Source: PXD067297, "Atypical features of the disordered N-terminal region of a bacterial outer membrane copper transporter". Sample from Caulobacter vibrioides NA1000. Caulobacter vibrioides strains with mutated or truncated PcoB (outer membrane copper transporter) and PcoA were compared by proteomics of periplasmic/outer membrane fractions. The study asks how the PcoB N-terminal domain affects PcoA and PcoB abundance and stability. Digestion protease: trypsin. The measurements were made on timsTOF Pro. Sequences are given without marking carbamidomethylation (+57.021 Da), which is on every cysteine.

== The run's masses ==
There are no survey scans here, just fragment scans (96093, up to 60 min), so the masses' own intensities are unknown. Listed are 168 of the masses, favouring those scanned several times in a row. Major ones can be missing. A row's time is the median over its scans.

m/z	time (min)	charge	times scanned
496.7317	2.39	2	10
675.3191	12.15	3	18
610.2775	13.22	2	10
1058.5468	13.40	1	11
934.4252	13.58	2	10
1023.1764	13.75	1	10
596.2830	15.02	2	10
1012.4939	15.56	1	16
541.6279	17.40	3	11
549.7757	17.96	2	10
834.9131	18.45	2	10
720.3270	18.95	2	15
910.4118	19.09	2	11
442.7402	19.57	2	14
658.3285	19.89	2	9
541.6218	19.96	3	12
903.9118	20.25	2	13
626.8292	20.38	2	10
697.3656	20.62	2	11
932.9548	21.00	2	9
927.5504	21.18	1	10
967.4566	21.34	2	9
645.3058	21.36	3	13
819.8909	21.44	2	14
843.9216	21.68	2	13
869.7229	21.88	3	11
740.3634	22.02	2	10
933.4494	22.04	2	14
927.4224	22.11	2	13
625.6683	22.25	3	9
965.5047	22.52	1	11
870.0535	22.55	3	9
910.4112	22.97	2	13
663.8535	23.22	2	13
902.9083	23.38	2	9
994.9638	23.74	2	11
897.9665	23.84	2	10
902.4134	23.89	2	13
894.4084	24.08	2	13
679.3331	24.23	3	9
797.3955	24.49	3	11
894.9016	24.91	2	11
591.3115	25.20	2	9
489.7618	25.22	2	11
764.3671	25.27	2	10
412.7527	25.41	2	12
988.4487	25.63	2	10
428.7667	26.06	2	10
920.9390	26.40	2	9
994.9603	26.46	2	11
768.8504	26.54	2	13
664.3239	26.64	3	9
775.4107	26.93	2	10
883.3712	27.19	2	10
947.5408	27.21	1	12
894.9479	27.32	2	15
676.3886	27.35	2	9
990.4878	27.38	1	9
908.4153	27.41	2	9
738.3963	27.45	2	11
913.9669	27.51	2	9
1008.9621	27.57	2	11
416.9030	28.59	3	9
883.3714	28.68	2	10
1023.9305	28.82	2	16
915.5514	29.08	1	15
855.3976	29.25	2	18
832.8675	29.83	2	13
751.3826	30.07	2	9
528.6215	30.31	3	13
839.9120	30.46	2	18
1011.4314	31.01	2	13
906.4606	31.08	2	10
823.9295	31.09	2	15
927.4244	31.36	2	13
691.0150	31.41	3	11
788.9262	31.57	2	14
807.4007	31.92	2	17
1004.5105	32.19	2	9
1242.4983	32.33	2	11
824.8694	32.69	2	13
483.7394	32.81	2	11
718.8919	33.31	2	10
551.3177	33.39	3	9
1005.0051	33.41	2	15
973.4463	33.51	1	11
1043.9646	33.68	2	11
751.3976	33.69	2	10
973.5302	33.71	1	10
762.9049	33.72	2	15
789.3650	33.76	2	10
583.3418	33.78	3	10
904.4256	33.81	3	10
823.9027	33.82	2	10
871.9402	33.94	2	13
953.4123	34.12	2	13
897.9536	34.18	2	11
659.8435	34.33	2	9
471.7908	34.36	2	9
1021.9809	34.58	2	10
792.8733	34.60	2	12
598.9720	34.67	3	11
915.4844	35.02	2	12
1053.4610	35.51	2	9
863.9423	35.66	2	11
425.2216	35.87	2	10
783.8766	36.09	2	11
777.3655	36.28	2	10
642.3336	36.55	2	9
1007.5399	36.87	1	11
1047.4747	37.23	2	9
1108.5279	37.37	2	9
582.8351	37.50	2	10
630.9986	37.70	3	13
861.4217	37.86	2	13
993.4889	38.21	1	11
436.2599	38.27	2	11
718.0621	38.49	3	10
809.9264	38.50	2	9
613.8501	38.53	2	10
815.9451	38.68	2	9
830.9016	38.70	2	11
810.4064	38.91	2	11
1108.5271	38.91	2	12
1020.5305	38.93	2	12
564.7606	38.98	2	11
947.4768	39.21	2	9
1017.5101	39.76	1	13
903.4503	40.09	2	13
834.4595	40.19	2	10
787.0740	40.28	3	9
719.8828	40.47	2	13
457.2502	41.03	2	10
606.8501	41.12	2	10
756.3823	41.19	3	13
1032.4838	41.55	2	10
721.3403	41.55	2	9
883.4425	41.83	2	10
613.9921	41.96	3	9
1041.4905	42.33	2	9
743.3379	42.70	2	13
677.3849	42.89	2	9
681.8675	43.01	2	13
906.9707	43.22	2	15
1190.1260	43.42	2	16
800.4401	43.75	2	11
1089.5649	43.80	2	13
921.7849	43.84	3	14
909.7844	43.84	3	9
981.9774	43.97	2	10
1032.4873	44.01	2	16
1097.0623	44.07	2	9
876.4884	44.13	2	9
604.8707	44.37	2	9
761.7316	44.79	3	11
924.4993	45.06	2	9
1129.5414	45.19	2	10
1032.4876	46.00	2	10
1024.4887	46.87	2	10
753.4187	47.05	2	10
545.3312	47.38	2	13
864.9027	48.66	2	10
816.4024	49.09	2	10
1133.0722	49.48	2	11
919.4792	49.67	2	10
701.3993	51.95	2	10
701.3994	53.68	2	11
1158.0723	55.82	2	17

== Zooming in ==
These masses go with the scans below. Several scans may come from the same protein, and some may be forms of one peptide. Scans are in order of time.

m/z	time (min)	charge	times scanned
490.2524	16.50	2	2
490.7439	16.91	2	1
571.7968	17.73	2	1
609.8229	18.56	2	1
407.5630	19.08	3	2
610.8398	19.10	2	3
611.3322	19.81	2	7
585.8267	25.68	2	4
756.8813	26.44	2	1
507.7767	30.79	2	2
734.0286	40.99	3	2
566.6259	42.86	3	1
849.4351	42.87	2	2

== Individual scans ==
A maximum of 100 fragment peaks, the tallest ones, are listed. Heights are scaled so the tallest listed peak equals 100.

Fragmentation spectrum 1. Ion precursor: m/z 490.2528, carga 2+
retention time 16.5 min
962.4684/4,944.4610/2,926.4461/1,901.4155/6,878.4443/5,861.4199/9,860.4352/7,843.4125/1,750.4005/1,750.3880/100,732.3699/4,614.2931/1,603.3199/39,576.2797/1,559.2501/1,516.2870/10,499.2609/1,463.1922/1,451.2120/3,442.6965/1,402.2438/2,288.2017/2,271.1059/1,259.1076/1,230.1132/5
Peptide: TQFSNNIR
Conf.: confident
Other candidates: nothing close
From: 3-oxoacyl-(Acyl-carrier-protein) synthase III (CCNA_01509, A0A0H3C9K7)
Explained peaks: y6 = 750.3880, y5 = 603.3199, y4 = 516.2870, y7-NH3 = 861.4199, y7-H2O = 860.4352, b2 = 230.1132, y7 = 878.4443, y6-H2O = 732.3699, y3 = 402.2438, y2 = 288.2017, int FSNN = 463.1922, y4-NH3 = 499.2609

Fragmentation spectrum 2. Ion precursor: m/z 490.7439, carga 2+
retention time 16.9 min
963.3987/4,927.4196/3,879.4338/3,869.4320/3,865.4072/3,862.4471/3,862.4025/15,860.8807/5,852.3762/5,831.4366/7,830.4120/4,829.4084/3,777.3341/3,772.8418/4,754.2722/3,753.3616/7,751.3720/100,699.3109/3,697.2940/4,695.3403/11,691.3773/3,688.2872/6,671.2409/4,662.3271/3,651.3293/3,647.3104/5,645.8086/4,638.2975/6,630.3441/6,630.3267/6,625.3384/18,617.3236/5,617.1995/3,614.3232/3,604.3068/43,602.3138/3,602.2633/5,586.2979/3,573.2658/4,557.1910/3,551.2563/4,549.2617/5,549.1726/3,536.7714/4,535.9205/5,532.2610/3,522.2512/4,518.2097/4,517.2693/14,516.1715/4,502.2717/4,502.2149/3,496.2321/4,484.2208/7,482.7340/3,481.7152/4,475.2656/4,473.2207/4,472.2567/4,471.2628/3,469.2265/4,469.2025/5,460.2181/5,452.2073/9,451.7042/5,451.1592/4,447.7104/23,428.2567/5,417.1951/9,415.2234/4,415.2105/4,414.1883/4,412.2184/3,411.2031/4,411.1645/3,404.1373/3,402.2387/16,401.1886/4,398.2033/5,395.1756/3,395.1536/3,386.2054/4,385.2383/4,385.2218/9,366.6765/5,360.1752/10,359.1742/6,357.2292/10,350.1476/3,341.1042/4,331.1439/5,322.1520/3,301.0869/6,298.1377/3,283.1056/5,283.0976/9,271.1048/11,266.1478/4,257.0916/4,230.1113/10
Relative to scan 1, the neutral mass is about 0.98 Da heavier. Recurring here: scan 1's b2 and y3. Moved by the same mass: scan 1's y4 to 517.2693, y5 to 604.3068, y6 to 751.3720, y7 to 879.4338.
Peptide: TQFSN[+0.9840]NIR
Conf.: confident
Other candidates: nothing close
From: 3-oxoacyl-(Acyl-carrier-protein) synthase III (CCNA_01509, A0A0H3C9K7)
Explained peaks: y6 = 751.3720, y5 = 604.3068, y3 = 402.2387, y7-NH3 = 862.4025, y4 = 517.2693, b2 = 230.1113, y3-NH3 = 385.2218, b3-H2O = 359.1742, y7 = 879.4338, y5-H2O = 586.2979

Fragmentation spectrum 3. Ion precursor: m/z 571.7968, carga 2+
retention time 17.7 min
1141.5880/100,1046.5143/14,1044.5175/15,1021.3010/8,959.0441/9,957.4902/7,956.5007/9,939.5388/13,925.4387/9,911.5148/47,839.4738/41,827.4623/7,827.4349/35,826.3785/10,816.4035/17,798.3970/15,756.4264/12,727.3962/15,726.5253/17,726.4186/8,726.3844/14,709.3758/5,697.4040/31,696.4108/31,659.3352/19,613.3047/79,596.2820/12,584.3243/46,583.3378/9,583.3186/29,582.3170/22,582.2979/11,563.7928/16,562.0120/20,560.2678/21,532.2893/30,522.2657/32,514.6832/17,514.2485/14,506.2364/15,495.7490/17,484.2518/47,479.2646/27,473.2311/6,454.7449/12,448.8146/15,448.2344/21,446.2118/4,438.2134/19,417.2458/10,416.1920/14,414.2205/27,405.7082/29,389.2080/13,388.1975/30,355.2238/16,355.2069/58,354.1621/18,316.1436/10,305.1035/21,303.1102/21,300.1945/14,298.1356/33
Peptide: VSEMIVEHAK
Conf.: confident
Other candidates: nothing close
From: 3-oxoacyl-(Acyl-carrier-protein) synthase III (CCNA_01509, A0A0H3C9K7)
Explained peaks: y3 = 355.2069, y4 = 484.2518, y7 = 827.4349, b3-H2O = 298.1356, y9++ = 522.2657, y6 = 696.4108, y7-NH3++ = 405.7082, y5 = 583.3186, y7++ = 414.2205, b5 = 560.2678, b6 = 659.3352, b3 = 316.1436, b8 = 925.4387, y8 = 956.5007

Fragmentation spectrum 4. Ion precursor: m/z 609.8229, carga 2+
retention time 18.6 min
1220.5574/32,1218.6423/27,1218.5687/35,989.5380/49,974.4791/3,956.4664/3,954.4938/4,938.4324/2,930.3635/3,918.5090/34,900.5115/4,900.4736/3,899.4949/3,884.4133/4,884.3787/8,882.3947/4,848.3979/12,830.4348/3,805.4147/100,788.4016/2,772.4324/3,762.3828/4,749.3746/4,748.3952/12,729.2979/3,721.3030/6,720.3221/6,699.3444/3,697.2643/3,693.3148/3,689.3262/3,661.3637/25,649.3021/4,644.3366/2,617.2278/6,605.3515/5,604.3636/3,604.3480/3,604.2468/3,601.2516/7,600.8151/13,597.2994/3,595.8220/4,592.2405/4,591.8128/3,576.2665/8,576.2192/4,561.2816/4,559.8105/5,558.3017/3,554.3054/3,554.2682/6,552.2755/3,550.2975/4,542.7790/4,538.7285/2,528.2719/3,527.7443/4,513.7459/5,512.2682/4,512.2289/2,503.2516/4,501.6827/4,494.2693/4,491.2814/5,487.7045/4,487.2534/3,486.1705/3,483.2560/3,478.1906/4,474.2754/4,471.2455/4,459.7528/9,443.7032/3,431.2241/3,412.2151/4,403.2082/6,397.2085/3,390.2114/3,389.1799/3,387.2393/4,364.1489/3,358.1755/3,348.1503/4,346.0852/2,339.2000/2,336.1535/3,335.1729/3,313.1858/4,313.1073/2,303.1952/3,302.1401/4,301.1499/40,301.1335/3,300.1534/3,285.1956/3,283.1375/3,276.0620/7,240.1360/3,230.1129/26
Peptide: TQAIGSGTLSQR
Conf.: confident
Other candidates: nothing close
From: Metallophosphatase related protein (CCNA_03671, A0A0H3CDQ2)
Explained peaks: y8 = 805.4147, y10 = 989.5380, b3 = 301.1499, y9 = 918.5090, p = 1218.6423, b2 = 230.1129, y6 = 661.3637, p-H2O++ = 600.8151, y7 = 748.3952, y9++ = 459.7528, y8++ = 403.2082, int QAI = 313.1858, y11-H2O++ = 550.2975, y5 = 604.3480, b7-H2O = 597.2994, y9-H2O = 900.4736, y3 = 390.2114, b8-NH3 = 699.3444, b3-H2O = 283.1375, b4-NH3 = 397.2085, y8-NH3 = 788.4016, y6-NH3 = 644.3366

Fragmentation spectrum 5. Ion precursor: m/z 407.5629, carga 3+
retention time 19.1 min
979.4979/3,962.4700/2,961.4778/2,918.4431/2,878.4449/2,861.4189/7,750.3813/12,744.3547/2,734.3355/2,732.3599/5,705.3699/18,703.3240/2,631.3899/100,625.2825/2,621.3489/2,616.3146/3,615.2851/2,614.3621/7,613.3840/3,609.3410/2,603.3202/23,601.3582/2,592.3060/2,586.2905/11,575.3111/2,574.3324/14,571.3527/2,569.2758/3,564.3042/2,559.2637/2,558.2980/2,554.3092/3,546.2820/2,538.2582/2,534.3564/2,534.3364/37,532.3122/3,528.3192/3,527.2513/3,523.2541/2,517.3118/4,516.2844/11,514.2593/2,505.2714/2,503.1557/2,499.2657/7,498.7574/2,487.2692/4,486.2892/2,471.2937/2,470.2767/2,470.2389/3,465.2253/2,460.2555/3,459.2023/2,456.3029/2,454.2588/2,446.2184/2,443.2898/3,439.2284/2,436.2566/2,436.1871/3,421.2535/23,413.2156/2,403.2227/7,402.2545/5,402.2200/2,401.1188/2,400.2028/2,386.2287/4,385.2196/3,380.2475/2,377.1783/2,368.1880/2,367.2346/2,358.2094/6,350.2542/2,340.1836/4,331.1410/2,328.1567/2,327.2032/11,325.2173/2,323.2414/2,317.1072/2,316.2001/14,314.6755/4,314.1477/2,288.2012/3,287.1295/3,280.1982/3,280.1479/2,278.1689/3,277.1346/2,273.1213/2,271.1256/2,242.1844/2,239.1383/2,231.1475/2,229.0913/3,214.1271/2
Compared with scan 1, this peptide measures about 241.18 Da heavier. Recurring here: scan 1's y2, y4, y5, y6 and y7. Moved by the same mass: scan 1's b2 to 471.2937 (b4 here).
Peptide: LKTQFSNNIR
Conf.: confident
Other candidates: nothing close
From: 3-oxoacyl-(Acyl-carrier-protein) synthase III (CCNA_01509, A0A0H3C9K7)
Explained peaks: y5 = 603.3202, y6 = 750.3813, y4 = 516.2844, y5-NH3 = 586.2905, y4-NH3 = 499.2657, y7-NH3 = 861.4189, y2 = 288.2012, y9++ = 554.3092, y8 = 979.4979, y3-NH3 = 385.2196, b4 = 471.2937, b3-H2O = 325.2173, b2 = 242.1844, b4-NH3 = 454.2588, y8-NH3 = 962.4700, y7 = 878.4449, y8-H2O = 961.4778

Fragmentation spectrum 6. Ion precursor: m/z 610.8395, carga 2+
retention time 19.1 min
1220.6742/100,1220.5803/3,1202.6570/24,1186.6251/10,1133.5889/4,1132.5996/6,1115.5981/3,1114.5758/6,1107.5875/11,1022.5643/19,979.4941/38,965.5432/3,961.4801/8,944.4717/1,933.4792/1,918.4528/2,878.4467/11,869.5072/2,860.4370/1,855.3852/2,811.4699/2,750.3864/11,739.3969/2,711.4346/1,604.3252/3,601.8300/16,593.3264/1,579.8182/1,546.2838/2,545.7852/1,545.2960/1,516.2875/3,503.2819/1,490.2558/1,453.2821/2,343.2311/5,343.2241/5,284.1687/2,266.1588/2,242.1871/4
Same neutral mass as scan 5, in a different charge state and at about the same time. Shared peaks include scan 5's b2, y4, y6, y7 and y8.
Peptide: LKTQFSNNIR
Conf.: confident
Other candidates: nothing close
From: 3-oxoacyl-(Acyl-carrier-protein) synthase III (CCNA_01509, A0A0H3C9K7)
Explained peaks: p = 1220.6742, y8 = 979.4941, p-H2O++ = 601.8300, y7 = 878.4467, y9 = 1107.5875, y6 = 750.3864, y8-H2O = 961.4801, b3 = 343.2311, b2 = 242.1871, y4 = 516.2875, b4-H2O = 453.2821, y9-NH3++ = 545.7852, y7-H2O = 860.4370, b8 = 933.4792, y8++ = 490.2558, y9-H2O++ = 545.2960

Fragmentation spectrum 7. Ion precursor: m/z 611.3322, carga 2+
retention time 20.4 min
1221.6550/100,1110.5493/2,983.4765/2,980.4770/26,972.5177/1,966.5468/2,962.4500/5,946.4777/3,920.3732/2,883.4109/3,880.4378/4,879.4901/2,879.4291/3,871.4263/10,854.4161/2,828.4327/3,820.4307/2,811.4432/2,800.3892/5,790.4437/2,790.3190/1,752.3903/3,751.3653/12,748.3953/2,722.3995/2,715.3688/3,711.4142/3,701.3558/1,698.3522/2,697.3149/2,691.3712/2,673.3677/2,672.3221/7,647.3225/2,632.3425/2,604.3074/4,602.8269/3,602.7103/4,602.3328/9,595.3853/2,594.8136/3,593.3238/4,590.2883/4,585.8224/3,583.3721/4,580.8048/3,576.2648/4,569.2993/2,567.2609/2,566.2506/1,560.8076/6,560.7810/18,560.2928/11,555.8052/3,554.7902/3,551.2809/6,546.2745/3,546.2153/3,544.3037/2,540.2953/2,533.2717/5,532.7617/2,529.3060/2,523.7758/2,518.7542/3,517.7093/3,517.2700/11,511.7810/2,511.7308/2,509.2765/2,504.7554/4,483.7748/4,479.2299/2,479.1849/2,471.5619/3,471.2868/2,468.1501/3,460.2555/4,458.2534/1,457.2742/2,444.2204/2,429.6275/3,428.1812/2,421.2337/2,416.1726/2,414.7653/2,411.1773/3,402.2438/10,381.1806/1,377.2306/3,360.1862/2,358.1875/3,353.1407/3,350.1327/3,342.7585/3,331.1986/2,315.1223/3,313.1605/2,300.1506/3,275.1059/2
Relative to scan 5, this peptide measures about 0.98 Da heavier. Shared peaks include that scan's b4. Shifted by that mass: that scan's y4 to 517.2700, y5 to 604.3074, y6 to 751.3653, y7 to 879.4291, y8 to 980.4770.
Peptide: LKTQFSN[+0.9840]NIR
Conf.: confident
Other candidates: nothing close
From: 3-oxoacyl-(Acyl-carrier-protein) synthase III (CCNA_01509, A0A0H3C9K7)
Explained peaks: p = 1221.6550, y8 = 980.4770, y6 = 751.3653, y4 = 517.2700, y3 = 402.2438, p-H2O++ = 602.3328, y5 = 604.3074, p-NH3++ = 602.8269, y9-NH3++ = 546.2745, y9++ = 554.7902, int FSN[+0.9840] = 350.1327, y7 = 879.4291, b4 = 471.2868

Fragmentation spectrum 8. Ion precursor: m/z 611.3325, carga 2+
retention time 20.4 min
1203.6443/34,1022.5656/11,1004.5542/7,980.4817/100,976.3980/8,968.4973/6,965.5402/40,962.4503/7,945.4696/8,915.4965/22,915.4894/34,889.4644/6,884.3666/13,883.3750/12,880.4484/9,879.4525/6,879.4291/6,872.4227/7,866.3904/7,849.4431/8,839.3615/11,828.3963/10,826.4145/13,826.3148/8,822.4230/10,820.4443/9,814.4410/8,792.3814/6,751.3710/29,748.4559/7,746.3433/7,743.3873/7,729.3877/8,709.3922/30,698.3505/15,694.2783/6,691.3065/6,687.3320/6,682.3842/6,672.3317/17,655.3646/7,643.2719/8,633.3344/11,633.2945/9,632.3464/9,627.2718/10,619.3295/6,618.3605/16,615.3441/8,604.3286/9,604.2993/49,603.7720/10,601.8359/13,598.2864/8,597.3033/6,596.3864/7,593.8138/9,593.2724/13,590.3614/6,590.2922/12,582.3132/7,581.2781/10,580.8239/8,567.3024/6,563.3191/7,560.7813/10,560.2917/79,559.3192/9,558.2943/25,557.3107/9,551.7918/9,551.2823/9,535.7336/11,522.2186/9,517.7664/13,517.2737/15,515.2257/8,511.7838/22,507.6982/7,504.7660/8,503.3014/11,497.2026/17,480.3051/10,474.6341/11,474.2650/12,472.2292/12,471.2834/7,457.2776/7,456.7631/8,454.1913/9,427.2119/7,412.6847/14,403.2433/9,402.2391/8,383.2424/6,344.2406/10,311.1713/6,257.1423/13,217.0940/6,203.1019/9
The same precursor as scan 7 and at about the same time. Shared peaks include scan 7's b4, y3, y4, y5, y6, y7 and y8.
Peptide: LKTQFSN[+0.9840]NIR
Conf.: fairly confident
Other candidates: LKTQFSNN[+0.9840]IR (doubtful)
These differ only in where the modification sits.
From: 3-oxoacyl-(Acyl-carrier-protein) synthase III (CCNA_01509, A0A0H3C9K7)
Explained peaks (top candidate): y8 = 980.4817, y5 = 604.2993, y6 = 751.3710, b5 = 618.3605, y4 = 517.2737, y3 = 402.2391, y8-H2O = 962.4503, b4 = 471.2834, a5 = 590.3614, y7 = 879.4291

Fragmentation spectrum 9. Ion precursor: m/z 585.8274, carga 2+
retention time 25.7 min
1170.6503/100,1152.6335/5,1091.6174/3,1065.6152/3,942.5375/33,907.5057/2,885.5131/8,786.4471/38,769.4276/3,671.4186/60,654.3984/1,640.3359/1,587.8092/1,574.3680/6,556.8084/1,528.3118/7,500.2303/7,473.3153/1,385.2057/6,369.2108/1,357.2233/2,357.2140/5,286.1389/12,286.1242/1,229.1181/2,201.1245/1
Peptide: DLGVDPTGLKR
Conf.: confident
Other candidates: nothing close
From: 3-oxoacyl-(Acyl-carrier-protein) synthase III (CCNA_01509, A0A0H3C9K7)
Explained peaks: p = 1170.6503, y6 = 671.4186, y7 = 786.4471, y9 = 942.5375, b3 = 286.1389, y8 = 885.5131, y10++ = 528.3118, b5 = 500.2303, b4 = 385.2057, y5 = 574.3680, a4 = 357.2140, y7-NH3 = 769.4276, b2 = 229.1181, y6-NH3 = 654.3984, y4 = 473.3153, a2 = 201.1245, int PTGL = 369.2108

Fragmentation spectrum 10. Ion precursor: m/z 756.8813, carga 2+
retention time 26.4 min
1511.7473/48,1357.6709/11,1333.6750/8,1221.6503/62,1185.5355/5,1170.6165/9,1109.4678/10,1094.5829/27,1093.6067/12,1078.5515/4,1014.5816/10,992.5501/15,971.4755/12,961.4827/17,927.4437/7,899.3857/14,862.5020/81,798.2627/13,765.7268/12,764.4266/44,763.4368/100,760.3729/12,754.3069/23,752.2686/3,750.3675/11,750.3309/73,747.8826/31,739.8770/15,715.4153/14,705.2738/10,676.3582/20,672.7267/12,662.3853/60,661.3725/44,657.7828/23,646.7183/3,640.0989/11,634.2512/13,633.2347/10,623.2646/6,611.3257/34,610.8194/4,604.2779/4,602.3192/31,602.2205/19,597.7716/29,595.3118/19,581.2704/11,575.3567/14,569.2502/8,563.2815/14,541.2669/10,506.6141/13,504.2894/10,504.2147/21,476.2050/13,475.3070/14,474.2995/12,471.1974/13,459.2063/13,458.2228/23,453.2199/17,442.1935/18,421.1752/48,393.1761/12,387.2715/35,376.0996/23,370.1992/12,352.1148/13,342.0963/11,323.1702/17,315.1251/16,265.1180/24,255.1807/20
Peptide: YEQTEVTSTSLVR
Conf.: confident
Other candidates: nothing close
From: TonB-dependent receptor (CCNA_01051, A0A0H3C6D0)
Explained peaks: y7 = 763.4368, y8 = 862.5020, b6 = 750.3309, y6 = 662.3853, b3 = 421.1752, y3 = 387.2715, y11-NH3++ = 602.3192, p-H2O++ = 747.8826, a2 = 265.1180, int QTEV = 458.2228, b4-H2O = 504.2147, y5 = 575.3567, a3 = 393.1761, y4 = 474.2995, b10-NH3 = 1109.4678, y11++ = 610.8194

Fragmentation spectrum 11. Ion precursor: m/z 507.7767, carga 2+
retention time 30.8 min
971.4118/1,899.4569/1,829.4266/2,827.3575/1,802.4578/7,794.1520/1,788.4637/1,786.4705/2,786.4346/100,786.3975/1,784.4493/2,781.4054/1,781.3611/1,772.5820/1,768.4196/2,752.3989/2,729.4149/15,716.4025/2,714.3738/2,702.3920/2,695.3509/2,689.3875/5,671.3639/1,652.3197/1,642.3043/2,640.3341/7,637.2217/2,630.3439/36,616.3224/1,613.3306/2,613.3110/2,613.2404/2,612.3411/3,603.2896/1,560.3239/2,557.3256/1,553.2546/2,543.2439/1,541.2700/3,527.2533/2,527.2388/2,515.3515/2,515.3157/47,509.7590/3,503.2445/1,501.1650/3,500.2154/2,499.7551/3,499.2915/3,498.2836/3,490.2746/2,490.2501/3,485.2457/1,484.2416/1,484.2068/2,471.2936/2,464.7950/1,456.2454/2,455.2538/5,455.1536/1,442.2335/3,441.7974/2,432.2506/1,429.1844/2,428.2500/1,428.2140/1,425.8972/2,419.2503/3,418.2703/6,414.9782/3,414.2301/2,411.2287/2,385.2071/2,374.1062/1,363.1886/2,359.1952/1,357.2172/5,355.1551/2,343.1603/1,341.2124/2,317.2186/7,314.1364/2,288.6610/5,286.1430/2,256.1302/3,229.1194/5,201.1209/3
Relative to scan 9, the neutral mass is about 156.10 Da lighter. Recurring here: scan 9's b2, b3 and b4. Moved by the same mass: that scan's y4 to 317.2186 (y3 here), y5 to 418.2703 (y4 here), y6 to 515.3157 (y5 here), y7 to 630.3439 (y6 here), y8 to 729.4149 (y7 here).
Peptide: DLGVDPTGLK
Conf.: confident
Other candidates: nothing close
From: 3-oxoacyl-(Acyl-carrier-protein) synthase III (CCNA_01509, A0A0H3C9K7)
Explained peaks: y8 = 786.4346, y5 = 515.3157, y6 = 630.3439, y7 = 729.4149, y3 = 317.2186, y4 = 418.2703, b2 = 229.1194, a2 = 201.1209, y6-H2O = 612.3411, int PTG = 256.1302, y5-NH3 = 498.2836, b3 = 286.1430, b4 = 385.2071, int DPT = 314.1364, y6-NH3 = 613.3110, y8-H2O = 768.4196

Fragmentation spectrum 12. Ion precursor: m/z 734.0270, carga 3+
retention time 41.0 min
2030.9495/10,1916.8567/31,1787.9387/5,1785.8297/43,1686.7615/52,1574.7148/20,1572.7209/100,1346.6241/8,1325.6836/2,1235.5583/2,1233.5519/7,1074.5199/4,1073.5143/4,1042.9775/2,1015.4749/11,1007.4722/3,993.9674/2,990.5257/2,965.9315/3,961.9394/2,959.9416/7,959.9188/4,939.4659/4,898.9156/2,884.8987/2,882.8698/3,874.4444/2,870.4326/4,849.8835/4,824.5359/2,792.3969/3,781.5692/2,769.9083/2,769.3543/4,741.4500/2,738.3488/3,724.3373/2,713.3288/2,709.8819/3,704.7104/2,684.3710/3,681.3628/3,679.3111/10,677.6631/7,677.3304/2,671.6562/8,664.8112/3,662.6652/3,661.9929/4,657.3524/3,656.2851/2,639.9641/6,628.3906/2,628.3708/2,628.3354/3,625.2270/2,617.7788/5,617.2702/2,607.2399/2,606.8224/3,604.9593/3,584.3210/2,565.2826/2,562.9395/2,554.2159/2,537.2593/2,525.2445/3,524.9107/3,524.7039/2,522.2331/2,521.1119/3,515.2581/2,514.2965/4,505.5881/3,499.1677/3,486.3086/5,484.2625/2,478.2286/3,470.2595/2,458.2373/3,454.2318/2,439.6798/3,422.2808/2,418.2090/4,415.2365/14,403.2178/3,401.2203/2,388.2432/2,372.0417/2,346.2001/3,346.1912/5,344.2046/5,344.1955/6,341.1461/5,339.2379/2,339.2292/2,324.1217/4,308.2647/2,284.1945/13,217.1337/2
Peptide: AVLMVNPEICSGHLNFQDR
Conf.: confident
Other candidates: nothing close
From: 3-oxoacyl-(Acyl-carrier-protein) synthase III (CCNA_01509, A0A0H3C9K7)
Explained peaks: y13 = 1572.7209, y14 = 1686.7615, y15 = 1785.8297, y16 = 1916.8567, b4 = 415.2365, b3 = 284.1945, y17++ = 1015.4749, y5 = 679.3111, y11 = 1346.6241, y10 = 1233.5519, a5 = 486.3086, int NPE = 341.1461, y9 isotope = 1074.5199, y9 = 1073.5143, b5 = 514.2965, y3 = 418.2090, y6 = 792.3969, y12++ = 738.3488, y11-H2O++ = 664.8112, y10++ = 617.2702, y9++ = 537.2593, y15-NH3++ = 884.8987, int NPEI = 454.2318, y4 = 565.2826

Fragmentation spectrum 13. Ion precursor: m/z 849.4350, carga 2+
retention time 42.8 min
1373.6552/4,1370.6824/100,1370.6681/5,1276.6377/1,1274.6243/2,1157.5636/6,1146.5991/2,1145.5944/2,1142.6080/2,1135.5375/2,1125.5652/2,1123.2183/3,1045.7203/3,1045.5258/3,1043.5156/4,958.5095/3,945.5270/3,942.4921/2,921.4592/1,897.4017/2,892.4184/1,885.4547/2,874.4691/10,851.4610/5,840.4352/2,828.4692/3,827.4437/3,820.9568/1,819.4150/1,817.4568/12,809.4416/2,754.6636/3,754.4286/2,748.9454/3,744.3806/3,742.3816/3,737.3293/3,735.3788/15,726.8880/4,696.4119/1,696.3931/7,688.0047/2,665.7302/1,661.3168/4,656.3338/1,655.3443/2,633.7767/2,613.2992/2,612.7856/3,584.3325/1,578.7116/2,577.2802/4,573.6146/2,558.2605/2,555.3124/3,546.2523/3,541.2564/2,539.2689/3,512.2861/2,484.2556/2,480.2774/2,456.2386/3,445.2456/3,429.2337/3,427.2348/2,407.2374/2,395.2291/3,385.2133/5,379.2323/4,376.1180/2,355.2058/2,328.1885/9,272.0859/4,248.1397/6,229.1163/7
Relative to scan 3, this peptide measures about 555.28 Da heavier. Shared peaks include that scan's y3, y4, y6 and y7.
Peptide: EVVPMVSEMIVEHAK
Conf.: confident
Other candidates: nothing close
From: 3-oxoacyl-(Acyl-carrier-protein) synthase III (CCNA_01509, A0A0H3C9K7)
Explained peaks: y12 = 1370.6824, y13++ = 735.3788, b3 = 328.1885, b2 = 229.1163, y9 = 1043.5156, y7 = 827.4437, b7 = 742.3816, int VVPM = 427.2348, y4 = 484.2556, b6 = 655.3443, y10 = 1142.6080, p-H2O++ = 840.4352, y3 = 355.2058, y10-NH3 = 1125.5652, y7-H2O = 809.4416, y6 = 696.4119

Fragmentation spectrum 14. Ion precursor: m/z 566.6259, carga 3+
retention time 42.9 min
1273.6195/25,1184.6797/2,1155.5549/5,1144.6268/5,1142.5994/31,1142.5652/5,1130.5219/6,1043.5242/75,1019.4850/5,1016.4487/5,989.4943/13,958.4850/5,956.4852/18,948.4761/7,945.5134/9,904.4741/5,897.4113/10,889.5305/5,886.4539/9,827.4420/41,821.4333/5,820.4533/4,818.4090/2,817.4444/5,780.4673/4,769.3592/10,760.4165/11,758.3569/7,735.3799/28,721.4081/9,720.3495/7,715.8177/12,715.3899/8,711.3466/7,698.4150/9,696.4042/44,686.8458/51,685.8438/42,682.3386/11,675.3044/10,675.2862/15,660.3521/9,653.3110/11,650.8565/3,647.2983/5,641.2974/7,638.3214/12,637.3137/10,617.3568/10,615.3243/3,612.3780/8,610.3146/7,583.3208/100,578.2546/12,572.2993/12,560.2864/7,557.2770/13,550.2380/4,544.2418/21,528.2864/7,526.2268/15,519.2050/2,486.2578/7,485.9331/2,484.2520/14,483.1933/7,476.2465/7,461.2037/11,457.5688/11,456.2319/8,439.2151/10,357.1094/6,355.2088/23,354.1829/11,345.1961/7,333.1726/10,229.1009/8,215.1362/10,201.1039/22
Same neutral mass as scan 13, at another charge and at about the same time. The peaks in common include scan 13's y3, y4, y6, y7, y9, y10 and y13++.
Peptide: EVVPMVSEMIVEHAK
Conf.: confident
Other candidates: nothing close
From: 3-oxoacyl-(Acyl-carrier-protein) synthase III (CCNA_01509, A0A0H3C9K7)
Explained peaks: y5 = 583.3208, y9 = 1043.5242, y6 = 696.4042, y12++ = 685.8438, y7 = 827.4420, y10 = 1142.5994, y13++ = 735.3799, y11 = 1273.6195, y3 = 355.2088, int PM-CO = 201.1039, int PMVSE = 544.2418, y8 = 956.4852, int PMVSEM = 675.2862, y4 = 484.2520, y12+++ = 457.5688, int SEMI = 461.2037, y11++ = 637.3137, int PM = 229.1009

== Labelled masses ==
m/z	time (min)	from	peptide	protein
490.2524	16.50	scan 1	TQFSNNIR	3-oxoacyl-(Acyl-carrier-protein) synthase III (A0A0H3C9K7)
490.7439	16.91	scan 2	TQFSN[+0.9840]NIR	3-oxoacyl-(Acyl-carrier-protein) synthase III (A0A0H3C9K7)
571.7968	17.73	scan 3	VSEMIVEHAK	3-oxoacyl-(Acyl-carrier-protein) synthase III (A0A0H3C9K7)
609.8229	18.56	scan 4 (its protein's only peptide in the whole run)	TQAIGSGTLSQR	Metallophosphatase related protein (A0A0H3CDQ2) (rests on one peptide)
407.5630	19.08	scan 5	LKTQFSNNIR	3-oxoacyl-(Acyl-carrier-protein) synthase III (A0A0H3C9K7)
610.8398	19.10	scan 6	LKTQFSNNIR	3-oxoacyl-(Acyl-carrier-protein) synthase III (A0A0H3C9K7)
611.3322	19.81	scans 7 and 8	LKTQFSN[+0.9840]NIR	3-oxoacyl-(Acyl-carrier-protein) synthase III (A0A0H3C9K7)
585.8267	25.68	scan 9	DLGVDPTGLKR	3-oxoacyl-(Acyl-carrier-protein) synthase III (A0A0H3C9K7)
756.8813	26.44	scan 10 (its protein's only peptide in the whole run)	YEQTEVTSTSLVR	TonB-dependent receptor (A0A0H3C6D0) (rests on one peptide)
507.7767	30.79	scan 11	DLGVDPTGLK	3-oxoacyl-(Acyl-carrier-protein) synthase III (A0A0H3C9K7)
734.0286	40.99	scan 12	AVLMVNPEICSGHLNFQDR	3-oxoacyl-(Acyl-carrier-protein) synthase III (A0A0H3C9K7)
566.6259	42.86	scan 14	EVVPMVSEMIVEHAK	3-oxoacyl-(Acyl-carrier-protein) synthase III (A0A0H3C9K7)
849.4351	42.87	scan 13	EVVPMVSEMIVEHAK	3-oxoacyl-(Acyl-carrier-protein) synthase III (A0A0H3C9K7)

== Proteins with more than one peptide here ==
- Scans 1, 2, 3, 5, 6, 7, 8, 9, 11, 12, 13 and 14: 7 peptides of 3-oxoacyl-(Acyl-carrier-protein) synthase III (CCNA_01509, A0A0H3C9K7). These scans cover residues 177-195, 227-236 and 267-292 of its 371 residues.